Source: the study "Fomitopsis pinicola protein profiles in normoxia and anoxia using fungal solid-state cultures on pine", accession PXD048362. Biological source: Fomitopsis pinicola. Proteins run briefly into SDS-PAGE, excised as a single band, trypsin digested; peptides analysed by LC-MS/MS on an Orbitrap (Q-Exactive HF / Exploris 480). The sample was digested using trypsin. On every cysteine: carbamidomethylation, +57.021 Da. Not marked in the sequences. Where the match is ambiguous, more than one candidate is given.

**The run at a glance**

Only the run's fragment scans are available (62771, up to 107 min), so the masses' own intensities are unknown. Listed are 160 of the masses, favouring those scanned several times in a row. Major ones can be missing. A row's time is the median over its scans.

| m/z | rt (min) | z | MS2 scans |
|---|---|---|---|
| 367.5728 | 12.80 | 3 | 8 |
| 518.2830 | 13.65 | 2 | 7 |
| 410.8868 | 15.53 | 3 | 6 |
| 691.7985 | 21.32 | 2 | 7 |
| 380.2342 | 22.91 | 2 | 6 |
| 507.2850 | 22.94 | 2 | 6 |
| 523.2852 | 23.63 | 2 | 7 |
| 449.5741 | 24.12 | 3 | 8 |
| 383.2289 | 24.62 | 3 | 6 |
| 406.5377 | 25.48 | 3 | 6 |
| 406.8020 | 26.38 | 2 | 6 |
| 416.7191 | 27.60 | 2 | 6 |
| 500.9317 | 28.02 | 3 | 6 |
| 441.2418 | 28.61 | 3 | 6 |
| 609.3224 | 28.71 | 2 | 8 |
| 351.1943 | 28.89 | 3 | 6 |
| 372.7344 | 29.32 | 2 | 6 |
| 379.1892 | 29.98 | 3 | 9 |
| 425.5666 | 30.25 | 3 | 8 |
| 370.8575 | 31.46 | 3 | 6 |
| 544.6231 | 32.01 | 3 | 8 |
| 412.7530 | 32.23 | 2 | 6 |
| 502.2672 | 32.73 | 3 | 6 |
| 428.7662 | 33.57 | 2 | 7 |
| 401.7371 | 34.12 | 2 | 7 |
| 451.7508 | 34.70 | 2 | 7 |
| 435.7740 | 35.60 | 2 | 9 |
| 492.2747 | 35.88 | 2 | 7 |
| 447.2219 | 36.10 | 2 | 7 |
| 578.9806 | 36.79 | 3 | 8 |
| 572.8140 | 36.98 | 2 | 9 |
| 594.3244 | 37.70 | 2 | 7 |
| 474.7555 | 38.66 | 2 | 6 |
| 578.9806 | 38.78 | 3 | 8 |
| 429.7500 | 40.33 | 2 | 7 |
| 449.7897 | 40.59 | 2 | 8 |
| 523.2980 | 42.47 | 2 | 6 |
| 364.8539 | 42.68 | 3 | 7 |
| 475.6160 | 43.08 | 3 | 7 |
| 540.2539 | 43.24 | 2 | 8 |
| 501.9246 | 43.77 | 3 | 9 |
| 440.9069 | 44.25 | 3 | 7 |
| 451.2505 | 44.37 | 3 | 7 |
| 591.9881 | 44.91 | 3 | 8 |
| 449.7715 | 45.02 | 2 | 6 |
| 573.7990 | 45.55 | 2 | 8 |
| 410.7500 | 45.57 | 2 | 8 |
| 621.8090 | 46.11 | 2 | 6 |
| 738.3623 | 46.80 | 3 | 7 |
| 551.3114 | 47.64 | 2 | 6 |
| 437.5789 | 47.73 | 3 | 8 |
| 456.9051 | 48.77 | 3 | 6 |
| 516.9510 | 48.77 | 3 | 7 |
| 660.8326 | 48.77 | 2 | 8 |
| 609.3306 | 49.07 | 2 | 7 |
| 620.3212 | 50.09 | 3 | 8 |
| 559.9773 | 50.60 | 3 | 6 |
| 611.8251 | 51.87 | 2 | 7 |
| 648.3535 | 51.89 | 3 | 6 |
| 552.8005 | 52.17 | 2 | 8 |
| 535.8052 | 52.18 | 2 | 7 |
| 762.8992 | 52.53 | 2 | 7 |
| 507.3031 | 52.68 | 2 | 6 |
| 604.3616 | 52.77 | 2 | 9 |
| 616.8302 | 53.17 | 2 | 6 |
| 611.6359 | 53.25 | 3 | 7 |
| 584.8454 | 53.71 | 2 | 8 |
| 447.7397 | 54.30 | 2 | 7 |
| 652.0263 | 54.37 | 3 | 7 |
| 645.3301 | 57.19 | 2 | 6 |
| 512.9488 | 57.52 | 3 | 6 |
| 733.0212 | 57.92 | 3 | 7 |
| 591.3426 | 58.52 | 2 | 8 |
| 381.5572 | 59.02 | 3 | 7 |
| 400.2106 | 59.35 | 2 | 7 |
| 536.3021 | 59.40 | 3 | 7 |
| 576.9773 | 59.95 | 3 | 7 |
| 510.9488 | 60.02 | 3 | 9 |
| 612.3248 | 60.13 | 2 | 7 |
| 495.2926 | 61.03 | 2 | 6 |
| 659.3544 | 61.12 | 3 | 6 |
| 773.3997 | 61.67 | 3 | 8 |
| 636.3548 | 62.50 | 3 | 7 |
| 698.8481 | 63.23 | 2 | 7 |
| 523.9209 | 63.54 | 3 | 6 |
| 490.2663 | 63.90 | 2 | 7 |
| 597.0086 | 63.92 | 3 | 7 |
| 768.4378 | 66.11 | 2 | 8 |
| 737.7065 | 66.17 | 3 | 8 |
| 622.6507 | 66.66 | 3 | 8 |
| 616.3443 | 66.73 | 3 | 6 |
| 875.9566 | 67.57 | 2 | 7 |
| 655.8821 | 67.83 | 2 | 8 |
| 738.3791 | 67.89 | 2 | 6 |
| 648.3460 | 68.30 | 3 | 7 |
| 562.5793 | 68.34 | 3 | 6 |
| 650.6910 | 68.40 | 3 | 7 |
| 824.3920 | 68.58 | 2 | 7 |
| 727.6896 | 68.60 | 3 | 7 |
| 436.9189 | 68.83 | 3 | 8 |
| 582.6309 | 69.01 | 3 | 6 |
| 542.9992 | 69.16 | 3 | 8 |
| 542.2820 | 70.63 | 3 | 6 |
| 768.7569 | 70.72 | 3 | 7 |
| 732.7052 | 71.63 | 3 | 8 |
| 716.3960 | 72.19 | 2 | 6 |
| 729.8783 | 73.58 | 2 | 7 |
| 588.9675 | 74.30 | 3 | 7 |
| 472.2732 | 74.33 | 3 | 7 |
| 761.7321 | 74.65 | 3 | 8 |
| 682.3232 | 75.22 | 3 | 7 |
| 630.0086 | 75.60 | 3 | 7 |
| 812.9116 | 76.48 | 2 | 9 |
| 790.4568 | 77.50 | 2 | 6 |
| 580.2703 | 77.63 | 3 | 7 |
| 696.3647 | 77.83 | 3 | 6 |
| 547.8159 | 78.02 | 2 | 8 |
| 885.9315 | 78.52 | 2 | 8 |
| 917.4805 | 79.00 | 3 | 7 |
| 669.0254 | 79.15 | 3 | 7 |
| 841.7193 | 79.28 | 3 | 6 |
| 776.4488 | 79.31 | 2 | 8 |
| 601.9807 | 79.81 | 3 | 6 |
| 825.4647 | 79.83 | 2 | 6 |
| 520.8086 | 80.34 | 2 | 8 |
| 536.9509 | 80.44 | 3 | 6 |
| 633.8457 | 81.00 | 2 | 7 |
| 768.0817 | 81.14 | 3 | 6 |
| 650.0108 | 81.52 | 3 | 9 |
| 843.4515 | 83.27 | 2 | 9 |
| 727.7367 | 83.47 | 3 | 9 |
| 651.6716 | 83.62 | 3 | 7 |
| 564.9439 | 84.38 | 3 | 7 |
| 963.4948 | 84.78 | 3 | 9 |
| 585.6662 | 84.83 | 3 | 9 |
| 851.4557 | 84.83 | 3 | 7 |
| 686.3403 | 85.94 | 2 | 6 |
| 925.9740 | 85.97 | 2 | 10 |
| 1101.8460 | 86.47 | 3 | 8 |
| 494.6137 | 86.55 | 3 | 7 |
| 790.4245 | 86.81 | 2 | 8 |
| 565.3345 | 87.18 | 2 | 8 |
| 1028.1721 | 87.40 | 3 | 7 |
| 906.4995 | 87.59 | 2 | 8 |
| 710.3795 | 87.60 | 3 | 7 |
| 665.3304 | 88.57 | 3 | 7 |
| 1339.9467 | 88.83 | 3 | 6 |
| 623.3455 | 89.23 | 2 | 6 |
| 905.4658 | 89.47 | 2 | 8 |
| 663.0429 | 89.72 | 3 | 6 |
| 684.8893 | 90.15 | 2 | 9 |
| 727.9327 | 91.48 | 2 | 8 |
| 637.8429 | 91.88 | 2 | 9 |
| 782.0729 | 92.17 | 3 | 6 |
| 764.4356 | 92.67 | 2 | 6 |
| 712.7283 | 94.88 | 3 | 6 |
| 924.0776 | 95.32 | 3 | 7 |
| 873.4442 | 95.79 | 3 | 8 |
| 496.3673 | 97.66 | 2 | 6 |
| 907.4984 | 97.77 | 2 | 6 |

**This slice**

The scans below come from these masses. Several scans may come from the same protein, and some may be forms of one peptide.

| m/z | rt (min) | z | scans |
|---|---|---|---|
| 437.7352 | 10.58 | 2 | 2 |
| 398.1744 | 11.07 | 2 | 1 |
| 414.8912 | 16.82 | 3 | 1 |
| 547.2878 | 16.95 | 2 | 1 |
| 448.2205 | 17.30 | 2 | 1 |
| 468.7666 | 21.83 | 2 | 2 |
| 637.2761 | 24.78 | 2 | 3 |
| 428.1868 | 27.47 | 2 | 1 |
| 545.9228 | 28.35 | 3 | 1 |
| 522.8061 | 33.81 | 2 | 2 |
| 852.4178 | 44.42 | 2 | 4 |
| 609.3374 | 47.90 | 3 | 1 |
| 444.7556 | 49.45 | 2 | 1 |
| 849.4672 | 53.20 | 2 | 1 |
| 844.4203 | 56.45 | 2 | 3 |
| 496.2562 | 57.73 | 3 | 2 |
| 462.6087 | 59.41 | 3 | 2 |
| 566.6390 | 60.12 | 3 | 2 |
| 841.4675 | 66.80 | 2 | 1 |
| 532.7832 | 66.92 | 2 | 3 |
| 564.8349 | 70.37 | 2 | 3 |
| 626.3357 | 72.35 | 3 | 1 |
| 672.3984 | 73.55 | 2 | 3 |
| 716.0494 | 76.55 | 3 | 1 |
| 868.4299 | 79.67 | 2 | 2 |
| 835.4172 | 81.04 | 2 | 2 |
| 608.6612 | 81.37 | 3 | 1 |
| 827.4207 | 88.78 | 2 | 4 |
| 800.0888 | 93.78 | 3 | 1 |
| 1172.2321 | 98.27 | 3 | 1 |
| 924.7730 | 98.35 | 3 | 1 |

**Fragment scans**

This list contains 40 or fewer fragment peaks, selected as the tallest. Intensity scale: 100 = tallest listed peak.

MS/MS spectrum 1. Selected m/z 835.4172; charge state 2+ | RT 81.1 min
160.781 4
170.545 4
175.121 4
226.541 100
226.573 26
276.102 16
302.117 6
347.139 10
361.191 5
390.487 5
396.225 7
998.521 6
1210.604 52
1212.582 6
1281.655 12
Top hit: AGM(ox)IAPDDITFAYLR
Match confidence: 0.90
Annotated peaks: y10 = 1210.604 | b3 = 276.102 | y11 = 1281.655 | b5-CH4SO = 396.225 | y8 = 998.521 | y1 = 175.121

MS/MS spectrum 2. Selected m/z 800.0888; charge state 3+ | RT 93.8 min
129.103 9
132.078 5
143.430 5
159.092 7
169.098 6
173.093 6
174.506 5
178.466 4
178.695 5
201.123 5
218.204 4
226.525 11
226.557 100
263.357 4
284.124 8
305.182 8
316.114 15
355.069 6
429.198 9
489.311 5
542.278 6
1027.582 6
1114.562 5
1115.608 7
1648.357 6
Top hit: AEDILPTVTWGTSPQDVVAITGK
Match confidence: 0.90
Annotated peaks: b3 = 316.114 | b4 = 429.198 | y1-H2O = 129.103 | y3 = 305.182 | immonium W = 159.092 | y10 = 1027.582 | a2 = 173.093 | b5 = 542.278 | y4-NH3²⁺ = 201.123 | y5 = 489.311

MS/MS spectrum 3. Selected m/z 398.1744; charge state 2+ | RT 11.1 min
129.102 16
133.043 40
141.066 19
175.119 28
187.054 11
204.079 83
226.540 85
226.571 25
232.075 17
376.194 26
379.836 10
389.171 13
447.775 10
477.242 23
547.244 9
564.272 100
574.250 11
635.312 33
Top hit: CASTSNR
Match confidence: 0.99
Annotated peaks: y5 = 564.272 | a2 = 204.079 | a1 = 133.043 | y6 = 635.312 | y1 = 175.119 | y3 = 376.194 | y4 = 477.242 | b2 = 232.075 | precursor-H2O²⁺ = 389.171 | y5-NH3 = 547.244

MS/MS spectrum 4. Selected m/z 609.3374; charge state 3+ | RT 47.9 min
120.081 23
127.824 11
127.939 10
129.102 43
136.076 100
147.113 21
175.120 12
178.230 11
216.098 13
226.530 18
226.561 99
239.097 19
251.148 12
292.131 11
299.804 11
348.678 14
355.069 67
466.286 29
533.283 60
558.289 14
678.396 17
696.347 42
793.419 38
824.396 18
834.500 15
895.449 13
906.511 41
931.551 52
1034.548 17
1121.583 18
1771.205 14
Top hit: IHGGPAYQAPFAELVKK
Match confidence: 0.90
Annotated peaks: immonium Y = 136.076 | b6 = 533.283 | y8 = 931.551 | y1-H2O = 129.102 | b7 = 696.347 | y8²⁺ = 466.286 | immonium F = 120.081 | y1 = 147.113 | b8 = 824.396 | y7 = 834.500 | b7²⁺ = 348.678 | internal PFAEL = 558.289 | b9 = 895.449 | b2 = 251.148 | internal YQ = 292.131

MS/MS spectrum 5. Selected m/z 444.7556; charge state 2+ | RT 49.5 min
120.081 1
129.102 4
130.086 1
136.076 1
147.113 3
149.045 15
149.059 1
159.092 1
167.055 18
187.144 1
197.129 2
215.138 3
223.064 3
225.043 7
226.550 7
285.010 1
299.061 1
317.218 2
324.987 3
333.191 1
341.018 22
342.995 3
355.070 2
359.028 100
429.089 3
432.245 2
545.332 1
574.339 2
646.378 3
Top hit: ELTLDGIK
Match confidence: 0.90
Annotated peaks: y1-H2O = 129.102 | y1 = 147.113 | y6 = 646.378 | a2 = 215.138 | y3 = 317.218 | y4 = 432.245 | y1-NH3 = 130.086 | y5 = 545.332

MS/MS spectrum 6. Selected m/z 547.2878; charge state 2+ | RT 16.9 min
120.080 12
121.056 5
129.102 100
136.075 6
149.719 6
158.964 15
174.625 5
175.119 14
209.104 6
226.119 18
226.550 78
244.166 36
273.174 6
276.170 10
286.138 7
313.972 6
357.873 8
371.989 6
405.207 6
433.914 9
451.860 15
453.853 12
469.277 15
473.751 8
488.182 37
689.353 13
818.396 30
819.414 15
Top hit: FKEGYPQPK
Match confidence: 0.99
Annotated peaks: y1-H2O = 129.102 | y2 = 244.166 | y7 = 818.396 | y4 = 469.277 | y6 = 689.353 | immonium F = 120.080 | b2 = 276.170 | y8²⁺ = 473.751 | b3 = 405.207 | immonium Y = 136.075

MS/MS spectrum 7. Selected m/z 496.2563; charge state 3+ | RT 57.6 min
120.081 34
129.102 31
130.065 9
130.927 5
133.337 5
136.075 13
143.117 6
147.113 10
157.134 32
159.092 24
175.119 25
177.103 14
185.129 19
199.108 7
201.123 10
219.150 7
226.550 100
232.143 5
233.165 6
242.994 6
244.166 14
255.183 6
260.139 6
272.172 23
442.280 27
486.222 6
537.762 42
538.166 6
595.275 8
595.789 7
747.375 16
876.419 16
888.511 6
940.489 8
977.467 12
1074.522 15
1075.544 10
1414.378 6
Top hit: IALDPTEWEKER
Match confidence: 0.99
Annotated peaks: y8²⁺ = 537.762 | a2 = 157.134 | y1 = 175.119 | immonium W = 159.092 | b2 = 185.129 | y5 = 747.375 | y6 = 876.419 | y8 = 1074.522 | y7 = 977.467 | y9²⁺ = 595.275

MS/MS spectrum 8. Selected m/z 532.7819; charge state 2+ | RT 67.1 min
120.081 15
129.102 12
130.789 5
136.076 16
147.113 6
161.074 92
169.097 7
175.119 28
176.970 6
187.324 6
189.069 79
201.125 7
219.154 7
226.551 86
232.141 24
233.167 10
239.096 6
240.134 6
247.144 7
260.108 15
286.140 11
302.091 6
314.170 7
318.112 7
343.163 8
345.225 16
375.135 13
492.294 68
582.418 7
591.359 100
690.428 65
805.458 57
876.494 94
Top hit: GMADVVFIGR
Match confidence: 0.99
Annotated peaks: y5 = 591.359 | y8 = 876.494 | a2 = 161.074 | b2 = 189.069 | y4 = 492.294 | y6 = 690.428 | y7 = 805.458 | y1 = 175.119 | y2 = 232.141 | y3 = 345.225 | b3 = 260.108 | immonium F = 120.081 | b4 = 375.135 | internal ADV = 286.140 | internal VF = 247.144 | internal DVV = 314.170 | internal MAD = 318.112

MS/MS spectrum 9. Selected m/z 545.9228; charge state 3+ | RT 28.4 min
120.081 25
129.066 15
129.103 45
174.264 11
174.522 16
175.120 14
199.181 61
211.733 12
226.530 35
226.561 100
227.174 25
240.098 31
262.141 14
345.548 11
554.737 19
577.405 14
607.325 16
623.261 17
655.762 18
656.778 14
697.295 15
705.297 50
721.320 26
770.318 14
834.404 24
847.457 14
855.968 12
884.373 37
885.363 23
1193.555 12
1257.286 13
Top hit: ILVSDSHNFGCGSSR
Match confidence: 0.99
Annotated peaks: a2 = 199.181 | y13²⁺ = 705.297 | y8 = 884.373 | b2 = 227.174 | immonium F = 120.081 | y10²⁺ = 554.737 | y12²⁺ = 655.762 | y6 = 623.261 | y1 = 175.120 | y7 = 770.318

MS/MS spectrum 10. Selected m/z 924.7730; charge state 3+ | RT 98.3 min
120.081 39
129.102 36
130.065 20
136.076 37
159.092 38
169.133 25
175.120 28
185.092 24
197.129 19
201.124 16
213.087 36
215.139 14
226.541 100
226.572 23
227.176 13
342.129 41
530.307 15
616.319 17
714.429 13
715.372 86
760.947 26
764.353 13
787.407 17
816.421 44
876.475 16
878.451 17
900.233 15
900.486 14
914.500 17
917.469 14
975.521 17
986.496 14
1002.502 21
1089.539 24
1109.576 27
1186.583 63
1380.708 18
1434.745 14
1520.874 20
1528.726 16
Top hit: ISATDWLEESLPDEPSWTPQDTVR
Match confidence: 0.90
Annotated peaks: y6 = 715.372 | y10 = 1186.583 | y7 = 816.421 | internal PDE = 342.129 | immonium W = 159.092 | y1 = 175.120 | y9 = 1089.539 | y8 = 1002.502 | b7 = 787.407 | b2 = 201.124 | y13²⁺ = 764.353

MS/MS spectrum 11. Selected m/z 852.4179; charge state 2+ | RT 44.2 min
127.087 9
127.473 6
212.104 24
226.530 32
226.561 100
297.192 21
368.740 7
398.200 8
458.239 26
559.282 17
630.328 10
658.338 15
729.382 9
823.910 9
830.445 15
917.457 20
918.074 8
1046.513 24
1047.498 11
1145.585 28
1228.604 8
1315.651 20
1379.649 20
Top hit: GPGLSM(ox)VESTAVTPEGR
Match confidence: 0.99
Annotated peaks: y11 = 1145.585 | y4 = 458.239 | y10 = 1046.513 | b3 = 212.104 | y13-CH4SO = 1315.651 | y9 = 917.457 | y13 = 1379.649 | y5 = 559.282 | y8 = 830.445 | y16²⁺ = 823.910 | y7 = 729.382 | a2 = 127.087 | b13-H2O = 1228.604

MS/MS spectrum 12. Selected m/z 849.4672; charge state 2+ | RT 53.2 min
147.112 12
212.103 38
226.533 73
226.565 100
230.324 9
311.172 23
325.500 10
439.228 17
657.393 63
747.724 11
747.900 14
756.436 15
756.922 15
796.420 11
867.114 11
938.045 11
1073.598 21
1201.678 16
Top hit: VSPNVQAM(ox)VVPGSGLVK
Match confidence: 0.90
Annotated peaks: y7 = 657.393 | internal PNV = 311.172 | y11 = 1073.598 | internal PNVQ = 439.228 | y12 = 1201.678 | y15-NH3²⁺ = 747.900 | y1 = 147.112

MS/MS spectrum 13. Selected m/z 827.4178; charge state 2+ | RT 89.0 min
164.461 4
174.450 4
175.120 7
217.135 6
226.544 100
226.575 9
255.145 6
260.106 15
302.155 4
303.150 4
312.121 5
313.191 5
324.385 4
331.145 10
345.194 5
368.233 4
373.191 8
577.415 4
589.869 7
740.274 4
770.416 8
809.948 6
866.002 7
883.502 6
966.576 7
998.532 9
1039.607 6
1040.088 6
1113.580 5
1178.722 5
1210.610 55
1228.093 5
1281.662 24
Against scan 1, this peptide measures about 16.00 Da lighter. The peaks in common include scan 1's y1, y8, y10 and y11. Shifted by that mass: that scan's b3 to 260.106.
Top hit: AGMIAPDDITFAYLR
Match confidence: 0.99
Annotated peaks: y10 = 1210.610 | y11 = 1281.662 | b3 = 260.106 | y8 = 998.532 | y6 = 770.416 | b4 = 373.191 | y1 = 175.120 | y7 = 883.502 | a4 = 345.194 | internal GMI = 302.155

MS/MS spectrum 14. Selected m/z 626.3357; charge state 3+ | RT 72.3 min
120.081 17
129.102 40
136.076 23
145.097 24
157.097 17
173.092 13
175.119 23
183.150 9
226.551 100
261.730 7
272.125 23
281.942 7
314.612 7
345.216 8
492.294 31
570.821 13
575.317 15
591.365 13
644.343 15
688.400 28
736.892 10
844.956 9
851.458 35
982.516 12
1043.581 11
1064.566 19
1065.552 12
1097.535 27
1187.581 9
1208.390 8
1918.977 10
Relative to scan 8, this peptide measures about 812.44 Da heavier. The peaks in common include that scan's y1, y4 and y5. Shifted by that mass: scan 8's b4 to 1187.581 (b12 here).
Top hit: TAQGVLDKGMADVVFIGR
Match confidence: 0.90
Annotated peaks: y4 = 492.294 | a2 = 145.097 | y1 = 175.119 | y10 = 1064.566 | immonium F = 120.081 | y5 = 591.365 | b2 = 173.092 | b12 = 1187.581
Another precursor seems to contribute: GVDMYIESLAR/2 at m/z 627.31, with b2 = 157.097 | b3 = 272.125 | y5 = 575.317 | y6 = 688.400 | y9 = 1097.535

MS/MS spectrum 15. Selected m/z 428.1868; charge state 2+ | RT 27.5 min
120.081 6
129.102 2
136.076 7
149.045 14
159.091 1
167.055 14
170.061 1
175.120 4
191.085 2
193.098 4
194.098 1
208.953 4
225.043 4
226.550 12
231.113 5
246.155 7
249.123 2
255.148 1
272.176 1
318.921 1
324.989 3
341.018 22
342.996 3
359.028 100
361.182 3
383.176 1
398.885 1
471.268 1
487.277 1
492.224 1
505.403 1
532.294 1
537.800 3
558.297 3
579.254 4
Top hit: EFSMDAR
Match confidence: 0.90
Annotated peaks: y2 = 246.155 | immonium F = 120.081 | y5 = 579.254 | y1 = 175.120 | y3 = 361.182 | a2 = 249.123 | y4 = 492.224

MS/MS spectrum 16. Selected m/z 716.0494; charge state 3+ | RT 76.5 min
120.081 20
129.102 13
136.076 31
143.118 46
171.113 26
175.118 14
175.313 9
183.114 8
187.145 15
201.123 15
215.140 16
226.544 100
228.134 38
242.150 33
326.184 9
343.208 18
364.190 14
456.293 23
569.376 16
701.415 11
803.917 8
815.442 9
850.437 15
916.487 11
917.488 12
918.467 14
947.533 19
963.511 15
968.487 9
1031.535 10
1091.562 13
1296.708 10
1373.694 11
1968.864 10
Top hit: GIAAPLHIENVDTDMIIPAR
Match confidence: 0.99
Annotated peaks: a2 = 143.118 | b3 = 242.150 | b2 = 171.113 | y4 = 456.293 | y3 = 343.208 | y5 = 569.376 | y1 = 175.118 | y16²⁺ = 917.488 | y8 = 916.487 | y9 = 1031.535 | y7 = 815.442 | y3-NH3 = 326.184

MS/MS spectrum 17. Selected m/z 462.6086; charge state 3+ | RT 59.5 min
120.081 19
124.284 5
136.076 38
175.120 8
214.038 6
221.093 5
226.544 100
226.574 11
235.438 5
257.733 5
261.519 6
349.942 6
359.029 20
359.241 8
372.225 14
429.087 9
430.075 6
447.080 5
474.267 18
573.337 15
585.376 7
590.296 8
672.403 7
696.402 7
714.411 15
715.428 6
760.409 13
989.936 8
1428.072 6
Top hit: TRLTLEVVDAIR
Match confidence: 0.99
Annotated peaks: y4 = 474.267 | b6 = 714.411 | y5 = 573.337 | y1 = 175.120 | y3 = 359.241 | b5 = 585.376 | y6 = 672.403 | b6-H2O = 696.402

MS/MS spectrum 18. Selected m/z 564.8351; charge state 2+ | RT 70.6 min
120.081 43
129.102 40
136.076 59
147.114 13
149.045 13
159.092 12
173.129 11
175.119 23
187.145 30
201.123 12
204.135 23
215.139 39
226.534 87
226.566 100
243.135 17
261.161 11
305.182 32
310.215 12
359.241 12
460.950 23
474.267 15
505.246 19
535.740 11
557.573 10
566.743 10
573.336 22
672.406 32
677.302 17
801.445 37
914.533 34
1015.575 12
Against scan 17, the neutral mass is about 257.15 Da lighter. Recurring here: that scan's y1, y3, y4, y5 and y6.
Top hit: LTLEVVDAIR
Match confidence: 0.99
Annotated peaks: b2 = 215.139 | y7 = 801.445 | y8 = 914.533 | y6 = 672.406 | a2 = 187.145 | y1 = 175.119 | y5 = 573.336 | y4 = 474.267 | y3 = 359.241 | b3-H2O = 310.215 | y9 = 1015.575

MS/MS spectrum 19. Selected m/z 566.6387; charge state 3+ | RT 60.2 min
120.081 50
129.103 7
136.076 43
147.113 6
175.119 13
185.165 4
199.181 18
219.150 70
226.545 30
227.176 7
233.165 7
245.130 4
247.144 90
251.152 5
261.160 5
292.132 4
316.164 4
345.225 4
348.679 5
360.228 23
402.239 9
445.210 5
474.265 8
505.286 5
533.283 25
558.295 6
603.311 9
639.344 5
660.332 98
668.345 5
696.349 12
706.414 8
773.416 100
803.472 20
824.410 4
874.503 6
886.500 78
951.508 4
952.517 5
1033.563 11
Against scan 4, the neutral mass is about 128.10 Da lighter. The peaks in common include that scan's b2, b6, b7, b7²⁺, b8 and y1. Moved by the same mass, divided by the ion's charge: that scan's y7 to 706.414 (y6 here), y8 to 803.472 (y7 here), y8²⁺ to 402.239 (y7²⁺ here).
Top hit: IHGGPAYQAPFAELVK
Match confidence: 0.90
Annotated peaks: immonium F = 120.081 | immonium Y = 136.076 | b6 = 533.283 | y7 = 803.472 | b7 = 696.349 | y7²⁺ = 402.239 | y6 = 706.414 | y1-H2O = 129.103 | y8 = 874.503 | y1 = 147.113 | internal PFAEL = 558.295 | b2 = 251.152 | internal PFAE = 445.210 | b7²⁺ = 348.679 | b8 = 824.410 | internal APF = 316.164
Another precursor seems to contribute: VFIIGEEVAR/2 at m/z 566.82, with y1 = 175.119 | b2 = 247.144 | y3 = 345.225 | b3 = 360.228 | y5 = 603.311 | y6 = 660.332 | y7 = 773.416 | y8 = 886.500

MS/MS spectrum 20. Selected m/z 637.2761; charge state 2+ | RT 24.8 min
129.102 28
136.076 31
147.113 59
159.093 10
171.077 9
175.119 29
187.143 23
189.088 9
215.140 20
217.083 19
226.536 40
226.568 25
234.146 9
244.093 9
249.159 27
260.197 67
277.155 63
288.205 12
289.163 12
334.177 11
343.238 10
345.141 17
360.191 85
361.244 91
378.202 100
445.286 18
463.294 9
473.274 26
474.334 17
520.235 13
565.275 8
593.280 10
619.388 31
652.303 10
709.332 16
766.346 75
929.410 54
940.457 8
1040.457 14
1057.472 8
Top hit: TDQYGGSFENR
Match confidence: 0.99
Annotated peaks: y7 = 766.346 | y8 = 929.410 | immonium Y = 136.076 | y1 = 175.119 | b2 = 217.083 | b3 = 345.141 | y6 = 709.332 | y9-NH3 = 1040.457 | y9-H2O²⁺ = 520.235 | y2 = 289.163 | y5 = 652.303 | a2 = 189.088 | y9 = 1057.472 | y4 = 565.275

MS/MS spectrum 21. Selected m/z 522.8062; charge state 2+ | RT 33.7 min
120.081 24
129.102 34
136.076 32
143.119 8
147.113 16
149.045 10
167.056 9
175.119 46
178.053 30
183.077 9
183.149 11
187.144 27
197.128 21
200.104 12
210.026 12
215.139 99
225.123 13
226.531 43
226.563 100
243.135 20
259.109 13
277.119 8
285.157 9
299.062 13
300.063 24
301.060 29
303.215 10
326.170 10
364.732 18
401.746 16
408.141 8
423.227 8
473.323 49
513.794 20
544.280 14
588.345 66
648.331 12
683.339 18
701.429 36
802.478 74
Relative to scan 5, the neutral mass is about 156.10 Da heavier. Moved by the same mass: that scan's y1 to 303.215 (y2 here), y3 to 473.323 (y4 here), y4 to 588.345 (y5 here), y5 to 701.429 (y6 here), y6 to 802.478 (y7 here).
Top hit: ELTLDGIKR
Match confidence: 0.99
Annotated peaks: a2 = 215.139 | y7 = 802.478 | y5 = 588.345 | y4 = 473.323 | y1 = 175.119 | y6 = 701.429 | b2 = 243.135 | precursor-H2O²⁺ = 513.794 | y7²⁺ = 401.746 | b2-H2O = 225.123 | b3-H2O = 326.170 | y2 = 303.215

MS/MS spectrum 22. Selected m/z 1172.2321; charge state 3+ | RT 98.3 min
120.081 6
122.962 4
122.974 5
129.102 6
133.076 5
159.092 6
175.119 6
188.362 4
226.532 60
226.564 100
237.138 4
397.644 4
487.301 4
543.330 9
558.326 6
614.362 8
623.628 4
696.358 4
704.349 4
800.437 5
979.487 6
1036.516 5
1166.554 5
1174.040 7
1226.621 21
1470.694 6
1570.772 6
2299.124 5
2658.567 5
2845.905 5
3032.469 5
Top hit: KASTVAPWLDMGATATEEANGWPDDVWAPSALR picked at isotope +1
Match confidence: 0.60
Annotated peaks: y11 = 1226.621 | y5 = 543.330 | y6 = 614.362 | b6 = 558.326 | immonium W = 159.092 | y1 = 175.119 | y7 = 800.437

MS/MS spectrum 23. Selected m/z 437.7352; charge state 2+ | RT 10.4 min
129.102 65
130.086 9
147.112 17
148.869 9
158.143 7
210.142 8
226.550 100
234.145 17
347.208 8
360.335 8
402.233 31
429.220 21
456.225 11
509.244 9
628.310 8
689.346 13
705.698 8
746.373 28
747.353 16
Top hit: KGSAEPASK
Match confidence: 0.99
Annotated peaks: y1-H2O = 129.102 | y4 = 402.233 | y8 = 746.373 | precursor-NH3²⁺ = 429.220 | y2 = 234.145 | y1 = 147.112 | y7 = 689.346 | y1-NH3 = 130.086

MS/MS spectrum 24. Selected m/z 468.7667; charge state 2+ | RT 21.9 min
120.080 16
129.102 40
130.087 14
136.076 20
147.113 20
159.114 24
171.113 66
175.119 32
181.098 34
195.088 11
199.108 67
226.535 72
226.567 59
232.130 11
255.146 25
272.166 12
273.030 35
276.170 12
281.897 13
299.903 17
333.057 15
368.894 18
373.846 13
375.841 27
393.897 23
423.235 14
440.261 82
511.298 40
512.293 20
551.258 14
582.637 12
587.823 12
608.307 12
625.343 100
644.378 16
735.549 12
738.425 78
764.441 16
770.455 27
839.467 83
Top hit: PTINAPAPR
Match confidence: 0.99
Annotated peaks: y6 = 625.343 | y8 = 839.467 | y4 = 440.261 | y7 = 738.425 | b2 = 199.108 | a2 = 171.113 | y5 = 511.298 | b2-H2O = 181.098 | y1 = 175.119 | y2-NH3 = 255.146 | y4-NH3 = 423.235

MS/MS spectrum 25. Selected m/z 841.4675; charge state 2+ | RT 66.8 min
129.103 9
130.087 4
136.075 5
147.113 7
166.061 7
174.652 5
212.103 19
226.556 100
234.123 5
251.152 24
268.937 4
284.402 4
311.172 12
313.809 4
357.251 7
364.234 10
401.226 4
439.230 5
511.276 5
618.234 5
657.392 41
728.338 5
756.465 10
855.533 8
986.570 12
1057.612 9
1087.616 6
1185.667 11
Relative to scan 12, this peptide measures about 16.00 Da lighter. Shared peaks include scan 12's y1 and y7. Moved by the same mass: that scan's y11 to 1057.612, y12 to 1185.667.
Top hit: VSPNVQAMVVPGSGLVK
Match confidence: 0.90
Annotated peaks: y7 = 657.392 | y10 = 986.570 | internal PNV = 311.172 | y12 = 1185.667 | y8 = 756.465 | y11 = 1057.612 | y1-H2O = 129.103 | y9 = 855.533 | y1 = 147.113 | internal PNVQ = 439.230 | internal AMVV = 401.226 | y1-NH3 = 130.087

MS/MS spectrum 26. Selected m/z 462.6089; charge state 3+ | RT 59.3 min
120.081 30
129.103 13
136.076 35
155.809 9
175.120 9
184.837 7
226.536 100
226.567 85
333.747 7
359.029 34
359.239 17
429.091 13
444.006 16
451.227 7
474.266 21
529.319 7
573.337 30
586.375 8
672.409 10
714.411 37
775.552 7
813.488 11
Same precursor as scan 17 and at about the same time. Recurring here: that scan's b6, y1, y3, y4, y5 and y6.
Top hit: TRLTLEVVDAIR
Match confidence: 0.90
Annotated peaks: b6 = 714.411 | y5 = 573.337 | y4 = 474.266 | y3 = 359.239 | b7 = 813.488 | y6 = 672.409 | y1 = 175.120

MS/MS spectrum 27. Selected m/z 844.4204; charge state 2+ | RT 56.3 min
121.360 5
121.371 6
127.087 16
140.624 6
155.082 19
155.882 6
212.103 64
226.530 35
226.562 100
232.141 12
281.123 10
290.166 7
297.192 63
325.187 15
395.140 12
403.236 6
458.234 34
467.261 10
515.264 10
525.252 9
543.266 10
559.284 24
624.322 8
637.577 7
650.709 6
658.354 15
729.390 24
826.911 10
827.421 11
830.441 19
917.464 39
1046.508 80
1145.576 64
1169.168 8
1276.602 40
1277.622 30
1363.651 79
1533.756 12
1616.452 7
Relative to scan 11, this peptide measures about 16.00 Da lighter. Recurring here: scan 11's b3, y4, y5, y7, y8, y9, y10 and y11. Shifted by that mass: scan 11's y13 to 1363.651.
Top hit: GPGLSMVESTAVTPEGR
Match confidence: 0.99
Annotated peaks: y10 = 1046.508 | y13 = 1363.651 | y11 = 1145.576 | b3 = 212.103 | a4 = 297.192 | y12 = 1276.602 | y9 = 917.464 | y4 = 458.234 | y5 = 559.284 | y7 = 729.390 | y8 = 830.441 | b2 = 155.082 | a2 = 127.087 | b4 = 325.187 | y6 = 658.354 | y15 = 1533.756 | y2 = 232.141 | b6 = 543.266 | a6 = 515.264 | b6-H2O = 525.252 | b7-H2O = 624.322

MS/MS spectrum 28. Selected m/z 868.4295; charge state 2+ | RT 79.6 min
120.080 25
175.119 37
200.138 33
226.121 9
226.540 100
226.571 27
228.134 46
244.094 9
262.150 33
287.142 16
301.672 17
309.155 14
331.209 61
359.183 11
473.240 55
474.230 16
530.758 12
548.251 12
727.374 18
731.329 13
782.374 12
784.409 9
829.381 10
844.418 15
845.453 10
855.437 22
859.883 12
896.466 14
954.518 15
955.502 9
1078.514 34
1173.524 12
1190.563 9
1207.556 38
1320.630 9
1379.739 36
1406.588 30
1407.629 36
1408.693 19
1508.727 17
Top hit: NLTSIESFIEQPDSR
Match confidence: 0.99
Annotated peaks: b2 = 228.134 | y10 = 1207.556 | y1 = 175.119 | y9 = 1078.514 | y2 = 262.150 | a2 = 200.138 | immonium F = 120.080 | y13 = 1508.727 | y4 = 474.230 | y7 = 844.418 | y6 = 731.329 | y9-H2O²⁺ = 530.758 | y11 = 1320.630

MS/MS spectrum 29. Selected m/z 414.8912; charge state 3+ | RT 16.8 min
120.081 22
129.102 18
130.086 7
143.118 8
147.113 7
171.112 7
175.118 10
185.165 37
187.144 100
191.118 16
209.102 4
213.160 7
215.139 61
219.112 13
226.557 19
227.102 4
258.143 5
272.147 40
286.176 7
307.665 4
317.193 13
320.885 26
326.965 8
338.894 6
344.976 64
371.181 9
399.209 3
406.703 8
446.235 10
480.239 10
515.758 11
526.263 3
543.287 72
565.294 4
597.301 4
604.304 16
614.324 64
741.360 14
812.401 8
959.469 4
Top hit: IVAFAHSQNQK
Match confidence: 0.99
Annotated peaks: a2 = 185.165 | immonium F = 120.081 | y1-H2O = 129.102 | y5 = 604.304 | y6 = 741.360 | y9²⁺ = 515.758 | y8²⁺ = 480.239 | y6²⁺ = 371.181 | y7²⁺ = 406.703 | y7 = 812.401 | y1-NH3 = 130.086 | y1 = 147.113 | b2 = 213.160 | y2-NH3 = 258.143 | y8 = 959.469 | y10²⁺ = 565.294

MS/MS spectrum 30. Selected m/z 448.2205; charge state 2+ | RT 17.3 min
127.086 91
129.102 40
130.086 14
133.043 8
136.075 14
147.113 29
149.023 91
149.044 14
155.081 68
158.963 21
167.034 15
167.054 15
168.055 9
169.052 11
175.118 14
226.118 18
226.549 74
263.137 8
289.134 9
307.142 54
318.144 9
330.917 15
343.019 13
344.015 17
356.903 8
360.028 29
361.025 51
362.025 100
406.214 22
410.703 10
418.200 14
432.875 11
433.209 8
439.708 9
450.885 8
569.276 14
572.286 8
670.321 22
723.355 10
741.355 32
Top hit: GPATYVCK
Match confidence: 0.99
Annotated peaks: a2 = 127.086 | b2 = 155.081 | y2 = 307.142 | y1-H2O = 129.102 | y6 = 741.355 | y1 = 147.113 | y3 = 406.214 | y5 = 670.321 | b3 = 226.118 | immonium Y = 136.075 | y4 = 569.276 | y1-NH3 = 130.086 | y7-H2O²⁺ = 410.703 | precursor-NH3²⁺ = 439.708 | y2-H2O = 289.134 | internal PATY = 433.209 | immonium C(cam) = 133.043

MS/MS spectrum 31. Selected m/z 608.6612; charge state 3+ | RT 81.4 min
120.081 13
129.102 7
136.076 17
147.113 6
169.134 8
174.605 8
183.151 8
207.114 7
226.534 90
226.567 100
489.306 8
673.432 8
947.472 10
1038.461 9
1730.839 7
Top hit: HCLLNGLDDIALTLQK
Match confidence: 0.90
Annotated peaks: b9 = 1038.461 | y6 = 673.432 | y4 = 489.306 | y1-H2O = 129.102 | y1 = 147.113

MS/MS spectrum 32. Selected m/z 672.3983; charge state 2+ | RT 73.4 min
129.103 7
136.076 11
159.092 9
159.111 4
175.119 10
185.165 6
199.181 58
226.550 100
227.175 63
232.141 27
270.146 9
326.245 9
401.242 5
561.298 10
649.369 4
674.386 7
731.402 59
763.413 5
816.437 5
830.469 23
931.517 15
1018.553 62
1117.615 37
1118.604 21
Top hit: LLVSTVGLITDGR
Match confidence: 0.99
Annotated peaks: b2 = 227.175 | y10 = 1018.553 | y7 = 731.402 | a2 = 199.181 | y11 = 1117.615 | y2 = 232.141 | y8 = 830.469 | y9 = 931.517 | y1 = 175.119 | y5 = 561.298 | b3 = 326.245 | y6 = 674.386 | internal LVST = 401.242

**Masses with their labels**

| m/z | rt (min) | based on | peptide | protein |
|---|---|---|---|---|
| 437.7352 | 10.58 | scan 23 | KGSAEPASK | PWWP domain-containing protein (S8EI00) |
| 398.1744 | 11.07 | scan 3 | CASTSNR | 3-isopropylmalate dehydratase (S8E9Z5) |
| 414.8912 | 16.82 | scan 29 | IVAFAHSQNQK | NADH:flavin oxidoreductase/NADH oxidase N-terminal domain-containing protein (S8EJL0) |
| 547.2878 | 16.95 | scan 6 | FKEGYPQPK | NADH:flavin oxidoreductase/NADH oxidase N-terminal domain-containing protein (S8EJL0) |
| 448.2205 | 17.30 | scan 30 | GPATYVCK | galacturonan 1,4-alpha-galacturonidase (S8DSM3) |
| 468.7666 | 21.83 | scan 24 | PTINAPAPR | NADH:flavin oxidoreductase/NADH oxidase N-terminal domain-containing protein (S8EJL0) |
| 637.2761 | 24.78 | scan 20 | TDQYGGSFENR | NADH:flavin oxidoreductase/NADH oxidase N-terminal domain-containing protein (S8EJL0) |
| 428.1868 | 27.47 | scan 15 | EFSMDAR | 3-isopropylmalate dehydratase (S8E9Z5) |
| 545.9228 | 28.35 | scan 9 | ILVSDSHNFGCGSSR | 3-isopropylmalate dehydratase (S8E9Z5) |
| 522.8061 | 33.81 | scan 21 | ELTLDGIKR | NADH:flavin oxidoreductase/NADH oxidase N-terminal domain-containing protein (S8EJL0) |
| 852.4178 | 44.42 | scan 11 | GPGLSM(ox)VESTAVTPEGR | NADH:flavin oxidoreductase/NADH oxidase N-terminal domain-containing protein (S8EJL0) |
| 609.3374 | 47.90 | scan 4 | IHGGPAYQAPFAELVKK | NADH:flavin oxidoreductase/NADH oxidase N-terminal domain-containing protein (S8EJL0) |
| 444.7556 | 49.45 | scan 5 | ELTLDGIK | NADH:flavin oxidoreductase/NADH oxidase N-terminal domain-containing protein (S8EJL0) |
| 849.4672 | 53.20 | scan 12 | VSPNVQAM(ox)VVPGSGLVK | 3-isopropylmalate dehydratase (S8E9Z5) |
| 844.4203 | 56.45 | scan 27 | GPGLSMVESTAVTPEGR | NADH:flavin oxidoreductase/NADH oxidase N-terminal domain-containing protein (S8EJL0) |
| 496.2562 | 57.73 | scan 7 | IALDPTEWEKER | PWWP domain-containing protein (S8EI00) |
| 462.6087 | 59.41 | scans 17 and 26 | TRLTLEVVDAIR | NADH:flavin oxidoreductase/NADH oxidase N-terminal domain-containing protein (S8EJL0) |
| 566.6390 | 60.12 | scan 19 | IHGGPAYQAPFAELVK | NADH:flavin oxidoreductase/NADH oxidase N-terminal domain-containing protein (S8EJL0) |
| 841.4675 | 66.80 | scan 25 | VSPNVQAMVVPGSGLVK | 3-isopropylmalate dehydratase (S8E9Z5) |
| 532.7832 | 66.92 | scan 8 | GMADVVFIGR | NADH:flavin oxidoreductase/NADH oxidase N-terminal domain-containing protein (S8EJL0) |
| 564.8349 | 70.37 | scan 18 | LTLEVVDAIR | NADH:flavin oxidoreductase/NADH oxidase N-terminal domain-containing protein (S8EJL0) |
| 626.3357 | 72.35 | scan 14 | TAQGVLDKGMADVVFIGR | NADH:flavin oxidoreductase/NADH oxidase N-terminal domain-containing protein (S8EJL0) |
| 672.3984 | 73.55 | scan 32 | LLVSTVGLITDGR | NADH:flavin oxidoreductase/NADH oxidase N-terminal domain-containing protein (S8EJL0) |
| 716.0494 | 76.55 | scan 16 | GIAAPLHIENVDTDMIIPAR | 3-isopropylmalate dehydratase (S8E9Z5) |
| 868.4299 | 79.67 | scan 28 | NLTSIESFIEQPDSR | 3-isopropylmalate dehydratase (S8E9Z5) |
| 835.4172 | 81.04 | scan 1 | AGM(ox)IAPDDITFAYLR | 3-isopropylmalate dehydratase (S8E9Z5) |
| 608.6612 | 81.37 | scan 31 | HCLLNGLDDIALTLQK | 3-isopropylmalate dehydratase (S8E9Z5) |
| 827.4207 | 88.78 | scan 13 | AGMIAPDDITFAYLR | 3-isopropylmalate dehydratase (S8E9Z5) |
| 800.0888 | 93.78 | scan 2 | AEDILPTVTWGTSPQDVVAITGK | 3-isopropylmalate dehydratase (S8E9Z5) |
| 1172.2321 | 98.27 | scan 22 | KASTVAPWLDMGATATEEANGWPDDVWAPSALR picked at isotope +1 (uncertain) | NADH:flavin oxidoreductase/NADH oxidase N-terminal domain-containing protein (S8EJL0), if the peptide is right |
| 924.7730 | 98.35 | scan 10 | ISATDWLEESLPDEPSWTPQDTVR | NADH:flavin oxidoreductase/NADH oxidase N-terminal domain-containing protein (S8EJL0) |

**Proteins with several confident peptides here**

- Scans 1, 2, 3, 9, 12, 13, 15, 16, 25, 28 and 31: 9 peptides of 3-isopropylmalate dehydratase (FOMPIDRAFT_1036341, S8E9Z5, Fomitopsis schrenkii). These scans cover residues 78-92, 222-228, 242-256, 293-315, 383-399, 440-446, 544-563, 605-619 and 702-717 of its 757 residues.
- Scans 4, 5, 6, 8, 10, 11, 14, 17, 18, 19, 20, 21, 24, 26, 27, 29 and 32: 15 peptides of NADH:flavin oxidoreductase/NADH oxidase N-terminal domain-containing protein (FOMPIDRAFT_43421, S8EJL0, Fomitopsis schrenkii). These scans cover residues 2-10, 80-96, 116-126, 170-187, 229-251, 264-287, 313-329 and 335-365 of its 414 residues. Scan 22 may belong here too.
- Scans 7 and 23: 2 peptides of PWWP domain-containing protein (FOMPIDRAFT_1046002, S8EI00, Fomitopsis schrenkii). These scans cover residues 109-120 and 182-190 of its 460 residues.